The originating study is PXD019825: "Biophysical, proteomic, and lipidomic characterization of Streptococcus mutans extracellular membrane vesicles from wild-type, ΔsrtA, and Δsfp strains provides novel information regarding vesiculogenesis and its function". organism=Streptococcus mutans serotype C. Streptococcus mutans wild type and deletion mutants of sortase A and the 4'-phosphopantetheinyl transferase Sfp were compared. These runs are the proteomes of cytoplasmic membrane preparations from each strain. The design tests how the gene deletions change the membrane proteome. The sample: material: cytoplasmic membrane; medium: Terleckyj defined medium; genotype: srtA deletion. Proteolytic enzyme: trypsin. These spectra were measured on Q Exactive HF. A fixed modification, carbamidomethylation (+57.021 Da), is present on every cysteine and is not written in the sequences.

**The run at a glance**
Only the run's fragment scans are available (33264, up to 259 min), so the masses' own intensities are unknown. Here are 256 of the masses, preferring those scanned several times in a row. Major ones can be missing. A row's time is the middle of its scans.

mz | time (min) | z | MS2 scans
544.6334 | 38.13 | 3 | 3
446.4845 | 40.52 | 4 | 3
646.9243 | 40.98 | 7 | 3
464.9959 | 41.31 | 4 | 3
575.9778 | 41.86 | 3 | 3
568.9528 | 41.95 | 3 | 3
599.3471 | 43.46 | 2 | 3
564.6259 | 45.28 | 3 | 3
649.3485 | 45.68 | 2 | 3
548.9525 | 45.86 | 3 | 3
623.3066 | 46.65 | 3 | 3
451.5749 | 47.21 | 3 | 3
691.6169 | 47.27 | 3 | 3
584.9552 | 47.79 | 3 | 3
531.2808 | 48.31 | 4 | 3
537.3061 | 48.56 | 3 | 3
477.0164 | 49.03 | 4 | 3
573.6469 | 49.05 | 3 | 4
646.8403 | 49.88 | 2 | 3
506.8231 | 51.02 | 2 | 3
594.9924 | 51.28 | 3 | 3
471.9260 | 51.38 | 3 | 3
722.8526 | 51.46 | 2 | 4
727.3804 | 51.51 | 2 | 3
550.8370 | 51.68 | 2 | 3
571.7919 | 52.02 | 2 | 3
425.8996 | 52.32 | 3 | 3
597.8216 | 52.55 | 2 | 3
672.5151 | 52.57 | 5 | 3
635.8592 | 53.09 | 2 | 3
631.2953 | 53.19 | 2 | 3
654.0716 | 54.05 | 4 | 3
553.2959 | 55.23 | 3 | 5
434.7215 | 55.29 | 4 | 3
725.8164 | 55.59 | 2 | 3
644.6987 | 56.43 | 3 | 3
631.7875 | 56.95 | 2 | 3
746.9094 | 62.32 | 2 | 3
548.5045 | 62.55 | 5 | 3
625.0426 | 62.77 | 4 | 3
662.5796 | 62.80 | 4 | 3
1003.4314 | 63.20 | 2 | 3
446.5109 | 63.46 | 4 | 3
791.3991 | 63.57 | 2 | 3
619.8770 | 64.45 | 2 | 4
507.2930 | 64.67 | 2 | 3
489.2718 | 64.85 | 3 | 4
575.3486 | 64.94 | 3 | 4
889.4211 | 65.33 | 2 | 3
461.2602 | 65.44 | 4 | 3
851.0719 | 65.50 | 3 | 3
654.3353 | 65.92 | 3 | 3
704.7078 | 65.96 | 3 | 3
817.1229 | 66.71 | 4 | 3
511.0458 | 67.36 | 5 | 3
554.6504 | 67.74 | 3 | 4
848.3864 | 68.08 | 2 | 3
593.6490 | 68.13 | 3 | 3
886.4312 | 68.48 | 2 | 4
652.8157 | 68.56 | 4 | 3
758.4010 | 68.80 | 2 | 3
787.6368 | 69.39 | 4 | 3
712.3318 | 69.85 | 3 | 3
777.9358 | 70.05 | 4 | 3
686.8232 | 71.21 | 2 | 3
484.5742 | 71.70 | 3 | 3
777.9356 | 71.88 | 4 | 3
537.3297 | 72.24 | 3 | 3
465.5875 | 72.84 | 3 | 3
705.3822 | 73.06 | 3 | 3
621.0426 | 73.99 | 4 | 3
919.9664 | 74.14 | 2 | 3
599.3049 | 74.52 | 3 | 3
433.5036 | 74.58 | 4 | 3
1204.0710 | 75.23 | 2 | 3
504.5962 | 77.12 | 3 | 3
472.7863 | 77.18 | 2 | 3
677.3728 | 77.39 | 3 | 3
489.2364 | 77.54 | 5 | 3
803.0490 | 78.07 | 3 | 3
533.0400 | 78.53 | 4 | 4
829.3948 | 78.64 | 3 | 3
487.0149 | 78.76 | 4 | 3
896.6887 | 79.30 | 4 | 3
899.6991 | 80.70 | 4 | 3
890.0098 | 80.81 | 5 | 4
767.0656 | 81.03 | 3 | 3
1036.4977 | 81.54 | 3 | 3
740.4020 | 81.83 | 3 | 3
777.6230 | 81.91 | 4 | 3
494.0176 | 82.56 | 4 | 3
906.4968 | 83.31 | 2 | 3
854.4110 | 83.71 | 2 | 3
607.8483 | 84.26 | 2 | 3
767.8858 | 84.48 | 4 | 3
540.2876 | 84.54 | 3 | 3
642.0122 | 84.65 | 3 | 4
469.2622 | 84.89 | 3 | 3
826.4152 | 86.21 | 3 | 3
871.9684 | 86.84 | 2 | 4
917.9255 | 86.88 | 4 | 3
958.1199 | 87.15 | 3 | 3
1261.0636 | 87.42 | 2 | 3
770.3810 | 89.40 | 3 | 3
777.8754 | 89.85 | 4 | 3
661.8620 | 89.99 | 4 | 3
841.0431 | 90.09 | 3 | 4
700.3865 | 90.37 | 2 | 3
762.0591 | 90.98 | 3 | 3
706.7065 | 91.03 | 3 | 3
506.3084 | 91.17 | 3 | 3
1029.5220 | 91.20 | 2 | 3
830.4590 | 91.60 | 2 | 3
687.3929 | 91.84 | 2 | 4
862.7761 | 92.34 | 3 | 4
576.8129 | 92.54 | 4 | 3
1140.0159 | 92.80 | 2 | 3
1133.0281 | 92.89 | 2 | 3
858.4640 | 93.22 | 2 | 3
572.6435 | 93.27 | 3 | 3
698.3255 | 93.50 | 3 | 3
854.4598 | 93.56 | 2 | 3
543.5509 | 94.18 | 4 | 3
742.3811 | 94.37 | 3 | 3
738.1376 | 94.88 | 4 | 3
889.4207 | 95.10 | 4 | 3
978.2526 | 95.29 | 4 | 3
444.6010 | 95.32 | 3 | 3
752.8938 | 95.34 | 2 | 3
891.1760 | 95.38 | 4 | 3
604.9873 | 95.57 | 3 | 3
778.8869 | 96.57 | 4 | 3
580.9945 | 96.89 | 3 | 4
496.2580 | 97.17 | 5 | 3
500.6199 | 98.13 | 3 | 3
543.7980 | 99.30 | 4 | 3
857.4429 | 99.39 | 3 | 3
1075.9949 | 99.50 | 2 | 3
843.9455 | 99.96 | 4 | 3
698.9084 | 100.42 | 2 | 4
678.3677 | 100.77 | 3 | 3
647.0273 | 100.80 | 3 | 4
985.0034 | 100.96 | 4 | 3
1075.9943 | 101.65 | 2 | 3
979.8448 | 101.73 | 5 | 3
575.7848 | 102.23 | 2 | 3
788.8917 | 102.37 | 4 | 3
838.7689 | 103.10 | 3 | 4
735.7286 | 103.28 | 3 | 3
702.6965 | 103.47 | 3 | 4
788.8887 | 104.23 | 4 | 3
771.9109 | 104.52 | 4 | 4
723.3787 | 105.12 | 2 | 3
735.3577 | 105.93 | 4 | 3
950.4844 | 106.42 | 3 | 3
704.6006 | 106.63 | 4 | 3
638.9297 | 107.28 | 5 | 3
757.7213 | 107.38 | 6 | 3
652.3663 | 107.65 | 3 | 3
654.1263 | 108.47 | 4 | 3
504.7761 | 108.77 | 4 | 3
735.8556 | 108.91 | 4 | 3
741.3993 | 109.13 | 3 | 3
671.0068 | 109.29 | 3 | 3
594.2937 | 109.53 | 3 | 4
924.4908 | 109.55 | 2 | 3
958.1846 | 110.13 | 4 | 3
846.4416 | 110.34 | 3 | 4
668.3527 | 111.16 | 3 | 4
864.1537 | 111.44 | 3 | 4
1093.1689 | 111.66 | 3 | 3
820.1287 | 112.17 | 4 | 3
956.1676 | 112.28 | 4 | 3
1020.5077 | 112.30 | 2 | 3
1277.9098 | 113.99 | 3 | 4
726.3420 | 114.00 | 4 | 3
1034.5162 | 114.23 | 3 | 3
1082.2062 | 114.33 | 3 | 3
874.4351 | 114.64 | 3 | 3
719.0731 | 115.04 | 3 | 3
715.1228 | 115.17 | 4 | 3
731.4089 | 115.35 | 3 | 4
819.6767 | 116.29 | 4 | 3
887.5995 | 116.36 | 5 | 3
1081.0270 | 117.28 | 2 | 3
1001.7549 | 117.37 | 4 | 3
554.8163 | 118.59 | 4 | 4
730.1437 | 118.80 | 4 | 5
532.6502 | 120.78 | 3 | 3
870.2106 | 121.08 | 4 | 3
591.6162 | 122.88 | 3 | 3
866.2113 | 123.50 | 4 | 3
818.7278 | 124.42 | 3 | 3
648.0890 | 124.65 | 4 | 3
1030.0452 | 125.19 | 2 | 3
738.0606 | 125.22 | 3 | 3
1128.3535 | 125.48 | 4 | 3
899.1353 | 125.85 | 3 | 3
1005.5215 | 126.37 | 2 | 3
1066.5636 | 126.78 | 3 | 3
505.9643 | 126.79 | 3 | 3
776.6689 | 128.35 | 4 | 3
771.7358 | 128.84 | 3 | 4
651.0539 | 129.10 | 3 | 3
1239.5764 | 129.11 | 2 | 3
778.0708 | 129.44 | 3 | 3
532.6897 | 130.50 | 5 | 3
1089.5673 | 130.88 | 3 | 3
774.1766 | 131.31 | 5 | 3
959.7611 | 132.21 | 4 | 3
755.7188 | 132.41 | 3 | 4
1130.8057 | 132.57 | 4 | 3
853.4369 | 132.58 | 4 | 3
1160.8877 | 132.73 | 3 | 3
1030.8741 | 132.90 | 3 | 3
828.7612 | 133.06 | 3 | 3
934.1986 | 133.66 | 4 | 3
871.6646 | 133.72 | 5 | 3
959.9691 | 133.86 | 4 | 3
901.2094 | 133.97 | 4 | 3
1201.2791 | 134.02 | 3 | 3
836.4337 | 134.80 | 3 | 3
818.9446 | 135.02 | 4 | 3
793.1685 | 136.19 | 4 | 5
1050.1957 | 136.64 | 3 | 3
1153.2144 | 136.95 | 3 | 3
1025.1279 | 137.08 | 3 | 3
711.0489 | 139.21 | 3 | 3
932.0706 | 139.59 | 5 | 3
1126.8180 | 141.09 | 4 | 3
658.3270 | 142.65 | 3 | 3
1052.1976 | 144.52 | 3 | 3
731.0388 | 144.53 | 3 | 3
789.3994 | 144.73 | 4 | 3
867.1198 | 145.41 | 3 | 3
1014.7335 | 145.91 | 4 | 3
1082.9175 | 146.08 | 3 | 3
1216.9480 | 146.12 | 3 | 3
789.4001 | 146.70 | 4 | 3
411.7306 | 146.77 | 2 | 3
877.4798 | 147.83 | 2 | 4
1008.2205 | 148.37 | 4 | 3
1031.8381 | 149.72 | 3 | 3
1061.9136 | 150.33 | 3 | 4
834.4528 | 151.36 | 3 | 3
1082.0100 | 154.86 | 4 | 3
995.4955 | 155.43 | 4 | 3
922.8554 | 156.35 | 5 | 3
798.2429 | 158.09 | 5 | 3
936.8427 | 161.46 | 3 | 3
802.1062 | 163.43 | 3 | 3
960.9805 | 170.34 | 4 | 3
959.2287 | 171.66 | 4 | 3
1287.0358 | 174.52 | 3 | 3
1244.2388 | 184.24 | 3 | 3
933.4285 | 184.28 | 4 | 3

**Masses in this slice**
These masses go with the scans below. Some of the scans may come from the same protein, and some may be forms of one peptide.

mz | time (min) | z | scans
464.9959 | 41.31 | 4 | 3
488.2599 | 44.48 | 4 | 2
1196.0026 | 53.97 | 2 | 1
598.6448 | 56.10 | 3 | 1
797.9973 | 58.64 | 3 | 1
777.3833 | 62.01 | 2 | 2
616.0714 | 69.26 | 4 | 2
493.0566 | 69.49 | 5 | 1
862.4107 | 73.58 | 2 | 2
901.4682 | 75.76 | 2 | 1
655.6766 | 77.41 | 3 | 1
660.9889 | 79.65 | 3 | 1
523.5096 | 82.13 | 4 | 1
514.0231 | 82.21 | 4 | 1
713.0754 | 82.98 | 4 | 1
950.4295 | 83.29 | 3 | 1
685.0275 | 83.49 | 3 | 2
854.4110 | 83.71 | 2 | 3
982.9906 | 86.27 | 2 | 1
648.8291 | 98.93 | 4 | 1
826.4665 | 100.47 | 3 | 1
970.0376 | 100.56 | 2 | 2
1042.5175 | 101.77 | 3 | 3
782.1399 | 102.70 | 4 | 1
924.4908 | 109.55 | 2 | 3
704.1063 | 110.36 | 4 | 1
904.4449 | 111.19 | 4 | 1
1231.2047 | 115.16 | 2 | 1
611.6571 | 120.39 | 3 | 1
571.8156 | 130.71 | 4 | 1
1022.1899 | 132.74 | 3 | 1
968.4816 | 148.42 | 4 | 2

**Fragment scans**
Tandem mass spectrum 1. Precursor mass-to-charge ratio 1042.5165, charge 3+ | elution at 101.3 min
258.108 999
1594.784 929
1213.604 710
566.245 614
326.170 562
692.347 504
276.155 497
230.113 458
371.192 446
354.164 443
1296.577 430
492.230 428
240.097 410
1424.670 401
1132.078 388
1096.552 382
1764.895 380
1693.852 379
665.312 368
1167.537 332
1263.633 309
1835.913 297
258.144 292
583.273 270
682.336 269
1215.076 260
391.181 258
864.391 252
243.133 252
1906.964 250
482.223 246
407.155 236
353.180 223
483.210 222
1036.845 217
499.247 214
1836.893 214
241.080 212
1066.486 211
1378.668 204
Candidates, best first:
- QEIETVYAGDIAAAVGLKETTTGDSLTDEK	99%
From: Elongation factor G (fusA, Q8DVV4)
What each peak is: {"276.155": "y2", "391.181": "y3", "492.230": "y4", "692.347": "y6", "864.391": "y8", "1066.486": "y10", "1167.537": "y11", "1296.577": "y12", "1424.670": "y13", "1594.784": "y15", "1693.852": "y16", "1764.895": "y17", "1835.913": "y18", "1906.964": "y19", "1096.552": "y22++", "1132.078": "y23++", "1213.604": "y24++", "258.108": "b2", "371.192": "b3", "258.144": "y2-H2O", "240.097": "b2-H2O", "241.080": "b2-NH3", "353.180": "b3-H2O", "354.164": "b3-NH3", "482.223": "b4-H2O", "483.210": "b4-NH3", "583.273": "b5-H2O", "682.336": "b6-H2O", "230.113": "a2", "1036.845": "precursor-NH3+++", "243.133": "int EI", "407.155": "int YAGD"}

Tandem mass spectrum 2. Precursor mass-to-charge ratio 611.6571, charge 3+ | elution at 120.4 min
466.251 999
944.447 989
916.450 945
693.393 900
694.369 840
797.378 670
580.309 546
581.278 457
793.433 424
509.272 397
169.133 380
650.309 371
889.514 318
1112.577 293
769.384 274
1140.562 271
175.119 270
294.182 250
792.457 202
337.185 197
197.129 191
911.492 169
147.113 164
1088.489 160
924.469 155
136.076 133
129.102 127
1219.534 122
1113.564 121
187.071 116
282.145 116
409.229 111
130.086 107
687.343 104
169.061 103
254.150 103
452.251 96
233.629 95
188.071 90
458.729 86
Candidates, best first:
- ATINVEFFPVLAGSAFK plus a sodium ion in place of a proton (+21.982 Da), site not determined	90%
From: Elongation factor G (fusA, Q8DVV4)
What each peak is: {"147.113": "y1", "294.182": "y2", "452.251": "y4", "509.272": "y5", "580.309": "y6", "693.393": "y7", "792.457": "y8", "889.514": "y9", "650.309": "b6", "797.378": "b7", "944.447": "b8", "1140.562": "b10", "129.102": "y1-H2O", "130.086": "y1-NH3", "282.145": "y6-NH3++", "769.384": "a7", "916.450": "a8", "1112.577": "a10", "169.133": "int PV-CO", "197.129": "int PV"}

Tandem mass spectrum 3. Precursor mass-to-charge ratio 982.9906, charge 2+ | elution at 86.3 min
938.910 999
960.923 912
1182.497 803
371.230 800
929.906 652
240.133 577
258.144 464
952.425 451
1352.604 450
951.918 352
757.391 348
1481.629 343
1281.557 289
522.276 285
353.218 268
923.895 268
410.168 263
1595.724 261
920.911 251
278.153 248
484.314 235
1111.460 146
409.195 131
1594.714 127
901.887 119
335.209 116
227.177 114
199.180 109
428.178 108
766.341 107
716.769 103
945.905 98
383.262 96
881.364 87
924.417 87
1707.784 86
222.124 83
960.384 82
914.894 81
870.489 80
Candidates, best first:
- EKLIEAVAETDEDLMMK	90%
From: Elongation factor G (fusA, Q8DVV4)
What each peak is: {"278.153": "y2", "409.195": "y3", "522.276": "y4", "766.341": "y6", "881.364": "y7", "1111.460": "y9", "1182.497": "y10", "1281.557": "y11", "1352.604": "y12", "1481.629": "y13", "1594.714": "y14", "258.144": "b2", "371.230": "b3", "484.314": "b4", "240.133": "b2-H2O", "353.218": "b3-H2O"}

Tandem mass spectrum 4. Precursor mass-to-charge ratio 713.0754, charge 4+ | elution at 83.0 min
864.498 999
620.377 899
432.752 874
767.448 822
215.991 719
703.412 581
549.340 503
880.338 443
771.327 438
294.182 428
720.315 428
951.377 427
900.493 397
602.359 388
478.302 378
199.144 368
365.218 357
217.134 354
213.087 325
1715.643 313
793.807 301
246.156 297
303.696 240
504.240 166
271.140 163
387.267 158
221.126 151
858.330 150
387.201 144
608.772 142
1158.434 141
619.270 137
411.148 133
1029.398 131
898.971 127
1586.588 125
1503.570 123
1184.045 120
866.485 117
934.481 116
Candidates, best first:
- GVNPDTDEEEERPASDDEPFAALAFK	90%
From: Elongation factor G (fusA, Q8DVV4)
What each peak is: {"294.182": "y2", "365.218": "y3", "478.302": "y4", "549.340": "y5", "620.377": "y6", "767.448": "y7", "864.498": "y8", "432.752": "y8++", "1184.045": "y21++", "271.140": "b3", "213.087": "int PD", "387.201": "int PFAA"}

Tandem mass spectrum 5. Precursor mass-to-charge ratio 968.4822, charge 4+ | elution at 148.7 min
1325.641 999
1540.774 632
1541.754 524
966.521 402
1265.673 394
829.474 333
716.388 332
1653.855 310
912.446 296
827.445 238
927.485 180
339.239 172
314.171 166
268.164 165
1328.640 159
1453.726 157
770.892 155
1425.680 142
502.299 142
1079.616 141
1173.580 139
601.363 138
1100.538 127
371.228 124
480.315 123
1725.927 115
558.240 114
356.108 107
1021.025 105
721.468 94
Candidates, best first:
- LAEEDPTFRVETNVETGETVISGMGELHLDVLVDR	90%
From: Elongation factor G (fusA, Q8DVV4)
What each peak is: {"502.299": "y4", "601.363": "y5", "716.388": "y6", "829.474": "y7", "966.521": "y8", "1079.616": "y9", "1265.673": "y11", "1453.726": "y13", "1540.774": "y14", "770.892": "y14++", "1653.855": "y15", "827.445": "y15++", "927.485": "y17++", "314.171": "b3", "558.240": "b5", "1100.538": "b20-H2O++"}

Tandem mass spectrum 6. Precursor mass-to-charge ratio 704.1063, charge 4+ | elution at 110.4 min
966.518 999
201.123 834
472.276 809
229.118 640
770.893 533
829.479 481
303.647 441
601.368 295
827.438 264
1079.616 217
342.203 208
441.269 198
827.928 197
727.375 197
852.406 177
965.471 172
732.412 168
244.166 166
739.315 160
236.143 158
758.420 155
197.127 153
Candidates, best first:
- VETNVETGETVISGMGELHLDVLVDR isolated at M+1	85%
- VETN[Deamidated]VETGETVISGMGELHLDVLVDR	5%
Deamidation and a 13C precursor both add about 1 Da.
From: Elongation factor G (fusA, Q8DVV4)
What each peak is, taking the likeliest candidate: {"601.368": "y5", "829.479": "y7", "1079.616": "y9", "727.375": "y13++", "770.893": "y14++", "827.438": "y15++", "229.118": "b2", "201.123": "a2", "441.269": "int LDVL"}

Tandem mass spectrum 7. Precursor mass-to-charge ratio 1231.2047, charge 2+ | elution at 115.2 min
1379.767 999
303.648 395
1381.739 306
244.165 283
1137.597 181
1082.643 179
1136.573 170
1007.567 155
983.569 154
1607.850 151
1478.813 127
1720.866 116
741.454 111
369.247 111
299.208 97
Candidates, best first:
- AKVILESIEVPEPVIQLMVEPK	90%
From: Elongation factor G (fusA, Q8DVV4)
What each peak is: {"244.165": "y2", "1379.767": "y12", "1478.813": "y13", "1607.850": "y14", "299.208": "b3", "741.454": "b7", "983.569": "b9", "1082.643": "b10"}

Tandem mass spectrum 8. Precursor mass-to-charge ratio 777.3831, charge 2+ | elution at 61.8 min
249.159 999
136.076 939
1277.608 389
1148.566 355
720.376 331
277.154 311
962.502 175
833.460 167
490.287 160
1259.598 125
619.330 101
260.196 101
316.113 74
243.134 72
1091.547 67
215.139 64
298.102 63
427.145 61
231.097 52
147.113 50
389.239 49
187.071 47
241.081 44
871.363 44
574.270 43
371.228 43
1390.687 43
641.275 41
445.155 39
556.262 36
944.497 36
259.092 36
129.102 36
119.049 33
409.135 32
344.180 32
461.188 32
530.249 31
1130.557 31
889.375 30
Candidates, best first:
- YLEGEEITETELK	99%
From: Elongation factor G (fusA, Q8DVV4)
What each peak is: {"147.113": "y1", "260.196": "y2", "389.239": "y3", "490.287": "y4", "619.330": "y5", "720.376": "y6", "833.460": "y7", "962.502": "y8", "1091.547": "y9", "1148.566": "y10", "1277.608": "y11", "1390.687": "y12", "277.154": "b2", "129.102": "y1-H2O", "371.228": "y3-H2O", "944.497": "y8-H2O", "1130.557": "y10-H2O", "1259.598": "y11-H2O", "249.159": "a2", "187.071": "int EG", "215.139": "int IT", "231.097": "int TE", "241.081": "int EE-H2O", "243.134": "int LE", "259.092": "int EE", "298.102": "int EGE-H2O", "316.113": "int EGE", "344.180": "int EIT", "445.155": "int EGEE", "461.188": "int TETE", "136.076": "imm Y"}

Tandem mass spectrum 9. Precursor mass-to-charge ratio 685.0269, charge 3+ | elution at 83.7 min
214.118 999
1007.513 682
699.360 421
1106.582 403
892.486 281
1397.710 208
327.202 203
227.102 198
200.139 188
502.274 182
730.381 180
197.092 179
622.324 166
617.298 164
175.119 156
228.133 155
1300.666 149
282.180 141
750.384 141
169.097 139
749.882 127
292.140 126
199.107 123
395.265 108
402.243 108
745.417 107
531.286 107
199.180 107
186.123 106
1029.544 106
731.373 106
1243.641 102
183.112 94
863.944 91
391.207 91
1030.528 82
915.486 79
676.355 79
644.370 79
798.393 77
Candidates, best first:
- VNIIDTPGHVDFTIEVQR	99%
From: Elongation factor G (fusA, Q8DVV4)
What each peak is: {"175.119": "y1", "402.243": "y3", "531.286": "y4", "644.370": "y5", "745.417": "y6", "892.486": "y7", "1007.513": "y8", "1106.582": "y9", "1243.641": "y10", "622.324": "y10++", "1300.666": "y11", "1397.710": "y12", "699.360": "y12++", "749.882": "y13++", "863.944": "y15++", "214.118": "b2", "327.202": "b3", "798.393": "y14-H2O++", "197.092": "b2-NH3", "186.123": "a2", "199.107": "int TP", "200.139": "int NI-CO", "228.133": "int NI", "292.140": "int PGH", "391.207": "int PGHV", "750.384": "y13++ iso1"}

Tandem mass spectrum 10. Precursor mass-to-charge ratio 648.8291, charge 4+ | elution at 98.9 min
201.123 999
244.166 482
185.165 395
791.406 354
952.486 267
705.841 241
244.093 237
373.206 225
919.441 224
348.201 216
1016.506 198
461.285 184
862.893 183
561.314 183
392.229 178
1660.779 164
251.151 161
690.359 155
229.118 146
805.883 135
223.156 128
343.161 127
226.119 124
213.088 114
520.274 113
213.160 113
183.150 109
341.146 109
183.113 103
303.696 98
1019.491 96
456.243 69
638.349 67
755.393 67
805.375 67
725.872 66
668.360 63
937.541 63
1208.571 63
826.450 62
Candidates, best first:
- VLDGAVTVLDAQSGVEPQTETVWR with a sodium ion in place of a proton (+21.982 Da); the site is not settled	40%
From: Elongation factor G (fusA, Q8DVV4), if the peptide is right
What each peak is: {"561.314": "y4", "690.359": "y5", "791.406": "y6", "1016.506": "y8", "705.841": "y12++", "805.375": "y14++", "862.893": "y15++", "919.441": "y16++", "1019.491": "y18++", "213.160": "b2", "456.243": "b5", "638.349": "b7-H2O", "185.165": "a2", "244.093": "int DGA", "343.161": "int DGAV"}

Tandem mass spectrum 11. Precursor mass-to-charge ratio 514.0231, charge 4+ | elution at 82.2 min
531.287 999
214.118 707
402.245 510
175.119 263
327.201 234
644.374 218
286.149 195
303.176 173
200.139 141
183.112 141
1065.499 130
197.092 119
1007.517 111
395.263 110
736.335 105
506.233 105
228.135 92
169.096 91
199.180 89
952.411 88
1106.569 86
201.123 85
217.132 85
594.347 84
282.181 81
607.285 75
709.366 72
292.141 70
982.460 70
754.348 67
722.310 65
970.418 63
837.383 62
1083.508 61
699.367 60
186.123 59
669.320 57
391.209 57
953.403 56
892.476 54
The same neutral mass as scan 9, at another charge, but 2 min earlier. Shared peaks include that scan's y1, y3, y4, y5, y7, y8, y9 and y12++.
Candidates, best first:
- VNIIDTPGHVDFTIEVQR	99%
From: Elongation factor G (fusA, Q8DVV4)
What each peak is: {"175.119": "y1", "303.176": "y2", "402.245": "y3", "531.287": "y4", "644.374": "y5", "892.476": "y7", "1007.517": "y8", "1106.569": "y9", "699.367": "y12++", "214.118": "b2", "327.201": "b3", "286.149": "y2-NH3", "197.092": "b2-NH3", "186.123": "a2", "200.139": "int NI-CO", "228.135": "int NI", "292.141": "int PGH", "391.209": "int PGHV", "506.233": "int PGHVD"}

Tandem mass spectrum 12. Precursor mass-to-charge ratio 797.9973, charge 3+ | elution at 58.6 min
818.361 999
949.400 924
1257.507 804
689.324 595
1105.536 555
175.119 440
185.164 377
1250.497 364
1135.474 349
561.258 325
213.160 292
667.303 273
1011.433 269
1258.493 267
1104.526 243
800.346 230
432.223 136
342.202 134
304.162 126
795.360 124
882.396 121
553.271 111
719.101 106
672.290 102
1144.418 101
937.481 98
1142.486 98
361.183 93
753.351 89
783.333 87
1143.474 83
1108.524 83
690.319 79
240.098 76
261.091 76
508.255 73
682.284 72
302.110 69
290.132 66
Candidates, best first:
- IGETHEGASQ[Deamidated]MDWMEQEQER	98%
From: Elongation factor G (fusA, Q8DVV4)
What each peak is: {"175.119": "y1", "304.162": "y2", "432.223": "y3", "561.258": "y4", "689.324": "y5", "818.361": "y6", "949.400": "y7", "1135.474": "y8", "1250.497": "y9", "667.303": "b6", "795.360": "b8", "882.396": "b9", "1011.433": "b10", "1142.486": "b11", "1257.507": "b12", "672.290": "y5-NH3", "800.346": "y6-H2O", "682.284": "y10-H2O++", "261.091": "int Q[Deamidated]M"}

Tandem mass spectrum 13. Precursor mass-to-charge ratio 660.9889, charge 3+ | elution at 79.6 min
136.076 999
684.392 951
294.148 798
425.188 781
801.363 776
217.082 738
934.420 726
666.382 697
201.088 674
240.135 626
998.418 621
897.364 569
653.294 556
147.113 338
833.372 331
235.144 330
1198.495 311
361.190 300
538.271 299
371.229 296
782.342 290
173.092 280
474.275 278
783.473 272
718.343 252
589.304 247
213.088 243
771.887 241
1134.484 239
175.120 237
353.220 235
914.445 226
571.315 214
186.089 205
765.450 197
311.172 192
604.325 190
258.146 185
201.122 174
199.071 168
Relative to scan 3, this peptide measures about 15.98 Da heavier. Shared peaks include scan 3's b2 and b3. Shifted by that mass: scan 3's y10 to 1198.495.
Candidates, best first:
- EKLIEAVAETDEDLMM[Oxidation]K	95%
From: Elongation factor G (fusA, Q8DVV4)
What each peak is: {"147.113": "y1", "294.148": "y2", "425.188": "y3", "538.271": "y4", "653.294": "y5", "782.342": "y6", "897.364": "y7", "998.418": "y8", "1198.495": "y10", "258.146": "b2", "371.229": "b3", "684.392": "b6", "361.190": "y3-CH4SO", "474.275": "y4-CH4SO", "589.304": "y5-CH4SO", "718.343": "y6-CH4SO", "833.372": "y7-CH4SO", "934.420": "y8-CH4SO", "240.135": "b2-H2O", "353.220": "b3-H2O", "666.382": "b6-H2O", "765.450": "b7-H2O", "173.092": "int EA-CO", "199.071": "int TD-H2O", "201.088": "int EA", "217.082": "int TD"}

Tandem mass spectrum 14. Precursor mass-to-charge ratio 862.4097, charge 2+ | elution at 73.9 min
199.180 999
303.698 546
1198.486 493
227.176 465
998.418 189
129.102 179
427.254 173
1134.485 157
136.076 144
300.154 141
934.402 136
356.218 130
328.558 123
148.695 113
Candidates, best first:
- LIEAVAETDEDLMM[Oxidation]K	45%
- LIEAVAETDEDLM[Oxidation]MK	45%
Same sequence; the site is what is uncertain.
From: Elongation factor G (fusA, Q8DVV4)
What each peak is, taking the likeliest candidate: {"998.418": "y8", "1198.486": "y10", "227.176": "b2", "356.218": "b3", "427.254": "b4", "129.102": "y1-H2O", "199.180": "a2", "300.154": "int EAV"}

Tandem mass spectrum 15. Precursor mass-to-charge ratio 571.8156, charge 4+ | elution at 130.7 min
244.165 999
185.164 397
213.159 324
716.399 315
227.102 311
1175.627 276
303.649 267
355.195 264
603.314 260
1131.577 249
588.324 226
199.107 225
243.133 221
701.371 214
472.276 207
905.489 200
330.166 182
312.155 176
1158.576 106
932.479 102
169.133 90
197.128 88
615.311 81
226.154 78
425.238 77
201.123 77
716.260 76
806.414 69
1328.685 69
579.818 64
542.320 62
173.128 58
Candidates, best first:
- VILESIEVPEPVIQLMVEPK with a sodium ion in place of a proton (+21.982 Da); the site is not settled	40%
From: Elongation factor G (fusA, Q8DVV4), if the peptide is right
What each peak is: {"244.165": "y2", "472.276": "y4", "603.314": "y5", "716.399": "y6", "213.159": "b2", "542.320": "b5", "806.414": "b7", "905.489": "b8", "1131.577": "b10", "226.154": "y2-H2O", "355.195": "y3-H2O", "185.164": "a2", "169.133": "int VP-CO", "173.128": "int SI-CO", "197.128": "int VP", "199.107": "int PE-CO", "201.123": "int SI", "227.102": "int PE", "243.133": "int LE", "312.155": "int LES-H2O", "330.166": "int LES"}

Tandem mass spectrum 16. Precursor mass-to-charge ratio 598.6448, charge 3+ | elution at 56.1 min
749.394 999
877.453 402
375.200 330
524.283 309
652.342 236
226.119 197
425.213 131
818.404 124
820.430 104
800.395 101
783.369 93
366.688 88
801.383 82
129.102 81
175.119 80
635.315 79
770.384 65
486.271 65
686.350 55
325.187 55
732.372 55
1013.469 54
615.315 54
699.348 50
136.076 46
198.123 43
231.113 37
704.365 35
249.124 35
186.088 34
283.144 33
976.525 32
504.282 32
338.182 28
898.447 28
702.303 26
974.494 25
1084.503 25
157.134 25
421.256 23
Candidates, best first:
- EFKVEANVGAPQVSYR	99%
From: Elongation factor G (fusA, Q8DVV4)
What each peak is: {"175.119": "y1", "338.182": "y2", "425.213": "y3", "524.283": "y4", "652.342": "y5", "749.394": "y6", "375.200": "y6++", "820.430": "y7", "877.453": "y8", "976.525": "y9", "504.282": "b4", "704.365": "b6", "818.404": "b7", "974.494": "b9", "635.315": "y5-NH3", "732.372": "y6-NH3", "366.688": "y6-NH3++", "486.271": "b4-H2O", "615.315": "b5-H2O", "686.350": "b6-H2O", "800.395": "b7-H2O", "801.383": "b7-NH3", "249.124": "a2", "186.088": "int AN", "198.123": "int PQ-CO", "226.119": "int PQ", "325.187": "int PQV", "136.076": "imm Y"}
Likely interfering peptide: LADQAYDFVR (2+), giving y3 421.256, y5 699.348, y6 770.384, y7 898.447, y8 1013.469, y9 1084.503

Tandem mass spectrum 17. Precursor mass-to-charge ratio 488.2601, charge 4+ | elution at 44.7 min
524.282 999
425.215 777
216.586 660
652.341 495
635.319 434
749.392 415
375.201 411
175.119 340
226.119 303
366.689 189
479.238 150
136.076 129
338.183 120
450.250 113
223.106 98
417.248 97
Relative to scan 16, this peptide measures about 156.10 Da heavier. Recurring here: that scan's y1, y2, y3, y4, y5, y6 and y6++.
Candidates, best first:
- REFKVEANVGAPQVSYR	90%
From: Elongation factor G (fusA, Q8DVV4)
What each peak is: {"175.119": "y1", "338.183": "y2", "425.215": "y3", "524.282": "y4", "652.341": "y5", "749.392": "y6", "375.201": "y6++", "635.319": "y5-NH3", "366.689": "y6-NH3++", "479.238": "b8-NH3++", "226.119": "int PQ", "136.076": "imm Y"}

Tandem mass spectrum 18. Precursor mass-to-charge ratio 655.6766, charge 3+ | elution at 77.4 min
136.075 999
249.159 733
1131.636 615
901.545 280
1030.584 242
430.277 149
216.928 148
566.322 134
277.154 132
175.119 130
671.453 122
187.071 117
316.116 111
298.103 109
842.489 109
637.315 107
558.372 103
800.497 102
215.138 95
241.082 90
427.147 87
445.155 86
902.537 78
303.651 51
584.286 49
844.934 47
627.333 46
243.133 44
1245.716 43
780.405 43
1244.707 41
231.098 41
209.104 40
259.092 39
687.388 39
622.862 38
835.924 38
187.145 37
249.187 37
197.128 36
Against scan 8, the neutral mass is about 411.26 Da heavier. Shared peaks include that scan's b2. Moved by the same mass: that scan's y1 to 558.372 (y5 here), y2 to 671.453 (y6 here), y3 to 800.497 (y7 here), y4 to 901.545 (y8 here), y5 to 1030.584 (y9 here).
Candidates, best first:
- YLEGEEITETELKAAIR	99%
From: Elongation factor G (fusA, Q8DVV4)
What each peak is: {"175.119": "y1", "430.277": "y4", "558.372": "y5", "671.453": "y6", "800.497": "y7", "901.545": "y8", "1030.584": "y9", "1131.636": "y10", "566.322": "y10++", "1244.707": "y11", "622.862": "y11++", "687.388": "y12++", "780.405": "y14++", "844.934": "y15++", "277.154": "b2", "835.924": "y15-H2O++", "249.159": "a2", "187.071": "int EG", "187.145": "int IT-CO", "197.128": "int IT-H2O", "215.138": "int IT", "231.098": "int TE", "241.082": "int EE-H2O", "243.133": "int LE", "259.092": "int EE", "298.103": "int EGE-H2O", "316.116": "int EGE", "445.155": "int EGEE", "136.075": "imm Y", "1245.716": "y11 iso1"}

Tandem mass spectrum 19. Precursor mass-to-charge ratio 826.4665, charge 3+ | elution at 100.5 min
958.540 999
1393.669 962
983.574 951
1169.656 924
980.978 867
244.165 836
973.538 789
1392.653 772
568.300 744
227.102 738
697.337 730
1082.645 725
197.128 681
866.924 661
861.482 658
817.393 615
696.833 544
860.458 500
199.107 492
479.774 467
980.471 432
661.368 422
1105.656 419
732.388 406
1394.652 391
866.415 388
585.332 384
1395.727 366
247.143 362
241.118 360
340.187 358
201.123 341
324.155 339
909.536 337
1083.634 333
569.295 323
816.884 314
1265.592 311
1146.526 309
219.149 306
Against scan 7, the neutral mass is about 15.98 Da heavier. The peaks in common include scan 7's b9, b10 and y2.
Candidates, best first:
- AKVILESIEVPEPVIQLM[Oxidation]VEPK	90%
From: Elongation factor G (fusA, Q8DVV4)
What each peak is: {"244.165": "y2", "732.388": "y6", "860.458": "y7", "973.538": "y8", "1169.656": "y10", "585.332": "y10++", "983.574": "b9", "1082.645": "b10", "909.536": "y8-CH4SO", "1105.656": "y10-CH4SO", "324.155": "int PEP"}

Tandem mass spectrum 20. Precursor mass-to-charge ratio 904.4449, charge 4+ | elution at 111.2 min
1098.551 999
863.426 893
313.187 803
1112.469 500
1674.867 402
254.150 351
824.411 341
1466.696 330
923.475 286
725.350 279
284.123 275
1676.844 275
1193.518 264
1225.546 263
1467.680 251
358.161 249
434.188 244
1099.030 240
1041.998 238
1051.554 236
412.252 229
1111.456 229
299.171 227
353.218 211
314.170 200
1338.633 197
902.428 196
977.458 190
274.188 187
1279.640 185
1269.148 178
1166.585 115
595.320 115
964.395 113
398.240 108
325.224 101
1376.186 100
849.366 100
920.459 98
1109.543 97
Candidates, best first:
- AEIYTNDLGTDILIEDIPADYLDQAKEYREK	90%
From: Elongation factor G (fusA, Q8DVV4)
What each peak is: {"595.320": "y4", "1051.554": "y8", "1166.585": "y9", "1279.640": "y10", "863.426": "y14++", "1041.998": "y17++", "1098.551": "y18++", "1269.148": "y21++", "314.170": "b3", "977.458": "b9", "1193.518": "b11", "902.428": "b8-H2O", "284.123": "int PAD", "358.161": "int IED"}
Likely interfering peptide: IAQVVGPVVDVAFATDDKLPEINNALVVYKDGDK (4+), giving b3 313.187, b4 412.252, y4 434.188, y6 725.350, y7 824.411, y15 1674.867

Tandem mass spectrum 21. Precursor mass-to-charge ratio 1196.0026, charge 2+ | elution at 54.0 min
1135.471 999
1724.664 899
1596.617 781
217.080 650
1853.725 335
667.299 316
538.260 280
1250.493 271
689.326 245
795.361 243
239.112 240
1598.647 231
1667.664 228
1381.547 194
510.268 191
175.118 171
Compared with scan 12, the neutral mass is about 0.98 Da lighter. The peaks in common include that scan's b6, b8, y1, y5, y8 and y9.
Candidates, best first:
- IGETHEGASQMDWMEQEQER	90%
From: Elongation factor G (fusA, Q8DVV4)
What each peak is: {"175.118": "y1", "689.326": "y5", "1135.471": "y8", "1250.493": "y9", "1381.547": "y10", "1596.617": "y12", "1667.664": "y13", "1724.664": "y14", "1853.725": "y15", "538.260": "b5", "667.299": "b6", "795.361": "b8", "239.112": "int TH"}

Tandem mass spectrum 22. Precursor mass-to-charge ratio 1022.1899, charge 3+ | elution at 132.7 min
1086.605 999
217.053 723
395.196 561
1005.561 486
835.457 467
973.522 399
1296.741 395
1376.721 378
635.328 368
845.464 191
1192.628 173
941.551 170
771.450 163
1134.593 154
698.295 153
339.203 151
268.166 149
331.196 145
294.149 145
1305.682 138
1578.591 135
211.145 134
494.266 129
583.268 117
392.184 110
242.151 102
Candidates, best first:
- LQANAHPIQLPIGAEDDFEGIIDLVTM[Oxidation]K	90%
From: Elongation factor G (fusA, Q8DVV4)
What each peak is: {"294.149": "y2", "395.196": "y3", "494.266": "y4", "835.457": "y7", "1005.561": "y9", "242.151": "b2", "635.328": "b6", "845.464": "b8", "973.522": "b9", "1086.605": "b10", "1296.741": "b12", "331.196": "y3-CH4SO", "211.145": "int PI", "268.166": "int PIG", "339.203": "int PIQ"}

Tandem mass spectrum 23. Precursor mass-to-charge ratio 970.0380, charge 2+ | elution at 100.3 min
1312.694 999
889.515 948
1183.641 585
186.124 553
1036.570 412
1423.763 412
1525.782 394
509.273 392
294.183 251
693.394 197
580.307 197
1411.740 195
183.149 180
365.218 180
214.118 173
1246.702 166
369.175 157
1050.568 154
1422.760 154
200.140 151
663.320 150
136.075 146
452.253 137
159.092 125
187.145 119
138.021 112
Against scan 2, this peptide measures about 106.11 Da heavier. Recurring here: that scan's y2, y4, y5, y6, y7 and y9. Shifted by that mass: scan 2's b8 to 1050.568 (b9 here), b10 to 1246.702 (b11 here).
Candidates, best first:
- KATINVEFFPVLAGSAFK	99%
From: Elongation factor G (fusA, Q8DVV4)
What each peak is: {"294.183": "y2", "365.218": "y3", "452.253": "y4", "509.273": "y5", "580.307": "y6", "693.394": "y7", "889.515": "y9", "1036.570": "y10", "1183.641": "y11", "1312.694": "y12", "1411.740": "y13", "1525.782": "y14", "200.140": "b2", "1050.568": "b9", "1246.702": "b11", "186.124": "int NV-CO", "214.118": "int NV"}

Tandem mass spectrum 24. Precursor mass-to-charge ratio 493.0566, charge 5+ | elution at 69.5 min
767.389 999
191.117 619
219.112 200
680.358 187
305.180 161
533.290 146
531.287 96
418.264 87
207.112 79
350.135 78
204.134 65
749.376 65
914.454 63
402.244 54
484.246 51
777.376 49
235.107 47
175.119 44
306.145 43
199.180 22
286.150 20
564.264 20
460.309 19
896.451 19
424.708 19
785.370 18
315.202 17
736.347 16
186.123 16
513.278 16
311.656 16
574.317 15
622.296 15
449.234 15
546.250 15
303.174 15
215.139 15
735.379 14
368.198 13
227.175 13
Relative to scan 11, the neutral mass is about 408.18 Da heavier. Shared peaks include scan 11's y1, y2, y3 and y4. Shifted by that mass: that scan's b2 to 622.296 (b5 here), b3 to 735.379 (b6 here).
Candidates, best first:
- DHRVNIIDTPGHVDFTIEVQR	90%
From: Elongation factor G (fusA, Q8DVV4)
What each peak is: {"175.119": "y1", "303.174": "y2", "402.244": "y3", "531.287": "y4", "622.296": "b5", "311.656": "b5++", "735.379": "b6", "368.198": "b6++", "286.150": "y2-NH3", "513.278": "y4-H2O"}

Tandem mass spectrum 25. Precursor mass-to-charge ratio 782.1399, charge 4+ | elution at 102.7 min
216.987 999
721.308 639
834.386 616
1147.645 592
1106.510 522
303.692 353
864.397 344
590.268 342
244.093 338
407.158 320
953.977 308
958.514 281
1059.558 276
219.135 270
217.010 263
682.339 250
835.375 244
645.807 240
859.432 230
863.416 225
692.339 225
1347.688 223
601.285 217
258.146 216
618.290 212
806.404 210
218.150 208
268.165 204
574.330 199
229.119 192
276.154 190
The same neutral mass as scan 1, at another charge. The peaks in common include that scan's y2, y6 and y8.
Candidates, best first:
- QEIETVYAGDIAAAVGLKETTTGDSLTDEK	60%
From: Elongation factor G (fusA, Q8DVV4), if the peptide is right
What each peak is: {"276.154": "y2", "692.339": "y6", "864.397": "y8", "953.977": "y19++", "601.285": "b5", "863.416": "b7", "1106.510": "b10", "258.146": "y2-H2O", "682.339": "b6-H2O", "244.093": "int AGD", "407.158": "int YAGD"}

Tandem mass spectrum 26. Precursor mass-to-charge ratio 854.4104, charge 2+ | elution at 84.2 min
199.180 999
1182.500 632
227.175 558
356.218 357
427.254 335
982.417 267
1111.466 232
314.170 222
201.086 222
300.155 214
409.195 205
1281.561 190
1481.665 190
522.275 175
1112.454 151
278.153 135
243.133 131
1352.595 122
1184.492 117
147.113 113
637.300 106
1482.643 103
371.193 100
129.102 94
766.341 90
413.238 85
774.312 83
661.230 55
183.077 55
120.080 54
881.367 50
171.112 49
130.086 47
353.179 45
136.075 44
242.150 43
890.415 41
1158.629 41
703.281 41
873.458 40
Relative to scan 3, this peptide measures about 257.16 Da lighter. Recurring here: scan 3's y3, y4, y6, y7, y9, y10, y11 and y12.
Candidates, best first:
- LIEAVAETDEDLMMK	99%
From: Elongation factor G (fusA, Q8DVV4)
What each peak is: {"147.113": "y1", "278.153": "y2", "409.195": "y3", "522.275": "y4", "637.300": "y5", "766.341": "y6", "881.367": "y7", "982.417": "y8", "1111.466": "y9", "1182.500": "y10", "1281.561": "y11", "1352.595": "y12", "1481.665": "y13", "227.175": "b2", "356.218": "b3", "427.254": "b4", "129.102": "y1-H2O", "130.086": "y1-NH3", "199.180": "a2", "171.112": "int AV", "183.077": "int EA-H2O", "201.086": "int EA", "242.150": "int AVA", "243.133": "int IE", "300.155": "int EAV", "314.170": "int IEA", "371.193": "int EAVA", "413.238": "int IEAV"}

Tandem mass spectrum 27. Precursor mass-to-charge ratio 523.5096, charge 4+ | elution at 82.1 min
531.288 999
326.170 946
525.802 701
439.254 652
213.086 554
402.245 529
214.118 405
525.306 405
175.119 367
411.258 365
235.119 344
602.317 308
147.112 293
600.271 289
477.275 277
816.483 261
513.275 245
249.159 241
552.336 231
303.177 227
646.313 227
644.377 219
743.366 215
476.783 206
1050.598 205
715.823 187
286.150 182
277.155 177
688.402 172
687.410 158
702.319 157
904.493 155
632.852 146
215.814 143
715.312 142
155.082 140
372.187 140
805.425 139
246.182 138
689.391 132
Candidates, best first:
- VNIIDTPGHVDFTIEVQR + a calcium ion in place of two protons (+37.947 Da) (site open)	40%
From: Elongation factor G (fusA, Q8DVV4), if the peptide is right
What each peak is: {"175.119": "y1", "303.177": "y2", "402.245": "y3", "531.288": "y4", "644.377": "y5", "214.118": "b2", "600.271": "b11++", "286.150": "y2-NH3", "513.275": "y4-H2O", "715.823": "b13-NH3++"}

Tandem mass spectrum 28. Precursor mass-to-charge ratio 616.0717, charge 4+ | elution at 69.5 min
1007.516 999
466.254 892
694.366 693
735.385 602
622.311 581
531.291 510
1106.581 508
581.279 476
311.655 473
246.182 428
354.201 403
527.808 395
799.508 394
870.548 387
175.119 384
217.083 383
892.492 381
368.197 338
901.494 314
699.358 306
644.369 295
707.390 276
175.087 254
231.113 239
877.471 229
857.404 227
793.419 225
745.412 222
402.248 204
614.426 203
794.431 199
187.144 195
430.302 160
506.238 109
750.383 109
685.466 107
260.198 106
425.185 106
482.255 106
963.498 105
Same neutral mass as scan 24, at another charge and at about the same time. The peaks in common include scan 24's b5, b5++, b6, b6++, y1, y3 and y4.
Candidates, best first:
- DHRVNIIDTPGHVDFTIEVQR	99%
From: Elongation factor G (fusA, Q8DVV4)
What each peak is: {"175.119": "y1", "402.248": "y3", "531.291": "y4", "644.369": "y5", "745.412": "y6", "892.492": "y7", "1007.516": "y8", "1106.581": "y9", "699.358": "y12++", "622.311": "b5", "311.655": "b5++", "735.385": "b6", "368.197": "b6++", "963.498": "b8", "482.255": "b8++", "707.390": "a6", "217.083": "int DT", "506.238": "int PGHVD"}

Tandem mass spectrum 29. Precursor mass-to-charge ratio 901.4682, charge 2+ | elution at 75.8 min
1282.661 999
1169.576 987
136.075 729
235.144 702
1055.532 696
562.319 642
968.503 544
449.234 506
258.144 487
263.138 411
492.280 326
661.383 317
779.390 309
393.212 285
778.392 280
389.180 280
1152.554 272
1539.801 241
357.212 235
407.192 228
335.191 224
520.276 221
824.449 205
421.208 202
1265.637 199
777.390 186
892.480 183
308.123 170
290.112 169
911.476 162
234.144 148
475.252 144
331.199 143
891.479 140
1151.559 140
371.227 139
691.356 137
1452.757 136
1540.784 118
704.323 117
Candidates, best first:
- VYSGILNSGSYVLNTSK	99%
From: Elongation factor G (fusA, Q8DVV4)
What each peak is: {"234.144": "y2", "335.191": "y3", "449.234": "y4", "562.319": "y5", "661.383": "y6", "824.449": "y7", "911.476": "y8", "968.503": "y9", "1055.532": "y10", "1169.576": "y11", "1282.661": "y12", "1452.757": "y14", "1539.801": "y15", "263.138": "b2", "407.192": "b4", "520.276": "b5", "1151.559": "y11-H2O", "1152.554": "y11-NH3", "1265.637": "y12-NH3", "389.180": "b4-H2O", "235.144": "a2", "492.280": "a5", "258.144": "int SGI", "290.112": "int YSG-H2O", "308.123": "int YSG", "371.227": "int SGIL", "421.208": "int YSGI", "136.075": "imm Y"}

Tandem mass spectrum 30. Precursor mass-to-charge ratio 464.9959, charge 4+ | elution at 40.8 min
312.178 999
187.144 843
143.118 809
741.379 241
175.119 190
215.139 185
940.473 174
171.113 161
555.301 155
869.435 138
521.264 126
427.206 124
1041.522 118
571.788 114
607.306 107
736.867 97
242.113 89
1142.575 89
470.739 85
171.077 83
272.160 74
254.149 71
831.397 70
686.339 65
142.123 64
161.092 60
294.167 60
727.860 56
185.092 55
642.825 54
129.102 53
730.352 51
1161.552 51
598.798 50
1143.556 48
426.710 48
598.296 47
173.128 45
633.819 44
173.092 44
Candidates, best first:
- GITITSAATTAQWKDHR	99%
From: Elongation factor G (fusA, Q8DVV4)
What each peak is: {"175.119": "y1", "312.178": "y2", "427.206": "y3", "555.301": "y4", "741.379": "y5", "869.435": "y6", "940.473": "y7", "470.739": "y7++", "1041.522": "y8", "521.264": "y8++", "1142.575": "y9", "571.788": "y9++", "607.306": "y10++", "642.825": "y11++", "686.339": "y12++", "736.867": "y13++", "171.113": "b2", "272.160": "b3", "294.167": "y2-H2O", "426.710": "y6-NH3++", "598.296": "y10-H2O++", "598.798": "y10-NH3++", "633.819": "y11-H2O++", "727.860": "y13-H2O++", "254.149": "b3-H2O", "143.118": "a2", "173.092": "int AT", "187.144": "int IT-CO", "215.139": "int IT"}

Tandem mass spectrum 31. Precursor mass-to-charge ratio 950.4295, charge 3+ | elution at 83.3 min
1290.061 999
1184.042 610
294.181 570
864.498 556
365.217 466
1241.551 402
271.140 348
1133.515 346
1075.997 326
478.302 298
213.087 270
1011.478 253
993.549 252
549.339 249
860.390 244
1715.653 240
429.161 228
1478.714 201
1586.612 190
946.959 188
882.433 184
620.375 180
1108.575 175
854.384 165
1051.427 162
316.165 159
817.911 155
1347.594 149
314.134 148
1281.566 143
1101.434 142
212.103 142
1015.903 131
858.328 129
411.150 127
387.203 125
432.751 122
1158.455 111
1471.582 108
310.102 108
The same neutral mass as scan 4, at another charge and at about the same time. Shared peaks include that scan's y2, y3, y4, y5, y6, y8, y8++ and y21++.
Candidates, best first:
- GVNPDTDEEEERPASDDEPFAALAFK	99%
From: Elongation factor G (fusA, Q8DVV4)
What each peak is: {"294.181": "y2", "365.217": "y3", "478.302": "y4", "549.339": "y5", "620.375": "y6", "864.498": "y8", "432.751": "y8++", "993.549": "y9", "1108.575": "y10", "1478.714": "y14", "817.911": "y15++", "882.433": "y16++", "946.959": "y17++", "1011.478": "y18++", "1075.997": "y19++", "1133.515": "y20++", "1184.042": "y21++", "1241.551": "y22++", "1290.061": "y23++", "860.390": "y23+++", "271.140": "b3", "1281.566": "y23-NH3++", "212.103": "int NP", "213.087": "int PD", "314.134": "int PDT", "316.165": "int PFA", "387.203": "int PFAA", "429.161": "int PDTD"}

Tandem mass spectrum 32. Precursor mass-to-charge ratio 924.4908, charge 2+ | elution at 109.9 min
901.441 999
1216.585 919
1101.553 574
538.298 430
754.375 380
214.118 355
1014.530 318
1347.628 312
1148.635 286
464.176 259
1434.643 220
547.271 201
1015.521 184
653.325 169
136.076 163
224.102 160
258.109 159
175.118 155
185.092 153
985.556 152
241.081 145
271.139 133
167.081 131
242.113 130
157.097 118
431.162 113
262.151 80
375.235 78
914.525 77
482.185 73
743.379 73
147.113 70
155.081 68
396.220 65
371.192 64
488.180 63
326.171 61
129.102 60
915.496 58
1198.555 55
Relative to scan 1, the neutral mass is about 1277.56 Da lighter. Recurring here: scan 1's b2 and b3. Shifted by that mass: scan 1's y13 to 147.113 (y1 here).
Candidates, best first:
- QEIETVYAGDIAAAVGLK	90%
From: Elongation factor G (fusA, Q8DVV4)
What each peak is: {"147.113": "y1", "914.525": "y10", "985.556": "y11", "1148.635": "y12", "258.109": "b2", "371.192": "b3", "129.102": "y1-H2O", "241.081": "b2-NH3", "915.496": "precursor-H2O++", "136.076": "imm Y"}

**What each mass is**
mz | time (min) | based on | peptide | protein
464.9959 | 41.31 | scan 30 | GITITSAATTAQWKDHR | fusA
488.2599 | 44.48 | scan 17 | REFKVEANVGAPQVSYR | fusA
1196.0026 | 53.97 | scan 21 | IGETHEGASQMDWMEQEQER | fusA
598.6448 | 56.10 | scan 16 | EFKVEANVGAPQVSYR | fusA
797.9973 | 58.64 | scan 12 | IGETHEGASQ[Deamidated]MDWMEQEQER | fusA
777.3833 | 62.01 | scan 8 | YLEGEEITETELK | fusA
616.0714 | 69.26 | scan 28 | DHRVNIIDTPGHVDFTIEVQR | fusA
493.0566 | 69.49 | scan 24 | DHRVNIIDTPGHVDFTIEVQR | fusA
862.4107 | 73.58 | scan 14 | LIEAVAETDEDLMM[Oxidation]K (site uncertain) | fusA
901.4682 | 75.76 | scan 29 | VYSGILNSGSYVLNTSK | fusA
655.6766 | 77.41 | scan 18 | YLEGEEITETELKAAIR | fusA
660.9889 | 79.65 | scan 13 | EKLIEAVAETDEDLMM[Oxidation]K | fusA
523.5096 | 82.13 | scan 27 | VNIIDTPGHVDFTIEVQR and a calcium ion in place of two protons (+37.947 Da), position not fixed by the fragments (only a guess) | fusA, if the peptide is right
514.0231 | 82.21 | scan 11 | VNIIDTPGHVDFTIEVQR | fusA
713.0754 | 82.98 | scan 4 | GVNPDTDEEEERPASDDEPFAALAFK | fusA
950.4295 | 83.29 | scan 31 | GVNPDTDEEEERPASDDEPFAALAFK | fusA
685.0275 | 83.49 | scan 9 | VNIIDTPGHVDFTIEVQR | fusA
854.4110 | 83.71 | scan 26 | LIEAVAETDEDLMMK | fusA
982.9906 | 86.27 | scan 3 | EKLIEAVAETDEDLMMK | fusA
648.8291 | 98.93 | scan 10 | VLDGAVTVLDAQSGVEPQTETVWR + a sodium ion in place of a proton (+21.982 Da) (site open) (only a guess) | fusA, if the peptide is right
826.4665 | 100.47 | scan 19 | AKVILESIEVPEPVIQLM[Oxidation]VEPK | fusA
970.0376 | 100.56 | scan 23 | KATINVEFFPVLAGSAFK | fusA
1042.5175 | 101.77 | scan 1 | QEIETVYAGDIAAAVGLKETTTGDSLTDEK | fusA
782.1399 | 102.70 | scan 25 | QEIETVYAGDIAAAVGLKETTTGDSLTDEK (uncertain) | fusA, if the peptide is right
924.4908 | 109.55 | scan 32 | QEIETVYAGDIAAAVGLK | fusA
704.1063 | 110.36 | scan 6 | VETNVETGETVISGMGELHLDVLVDR isolated at M+1 | fusA
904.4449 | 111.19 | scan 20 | AEIYTNDLGTDILIEDIPADYLDQAKEYREK | fusA
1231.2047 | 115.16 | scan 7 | AKVILESIEVPEPVIQLMVEPK | fusA
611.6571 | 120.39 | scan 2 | ATINVEFFPVLAGSAFK with a sodium ion in place of a proton (+21.982 Da); the site is not settled | fusA
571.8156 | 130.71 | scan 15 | VILESIEVPEPVIQLMVEPK and a sodium ion in place of a proton (+21.982 Da), position not fixed by the fragments (only a guess) | fusA, if the peptide is right
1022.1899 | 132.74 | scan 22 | LQANAHPIQLPIGAEDDFEGIIDLVTM[Oxidation]K | fusA
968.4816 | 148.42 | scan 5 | LAEEDPTFRVETNVETGETVISGMGELHLDVLVDR | fusA

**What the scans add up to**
- Scans 1, 2, 3, 4, 5, 6, 7, 8, 9, 11, 12, 13, 14, 16, 17, 18, 19, 20, 21, 22, 23, 24, 26, 28, 29, 30, 31 and 32: 21 peptides of Elongation factor G (fusA, Q8DVV4). These scans cover residues 40-94, 155-263, 289-314, 329-345, 363-414, 429-463 and 466-482 of its 693 residues. Scans 10, 15, 25 and 27 may belong here too.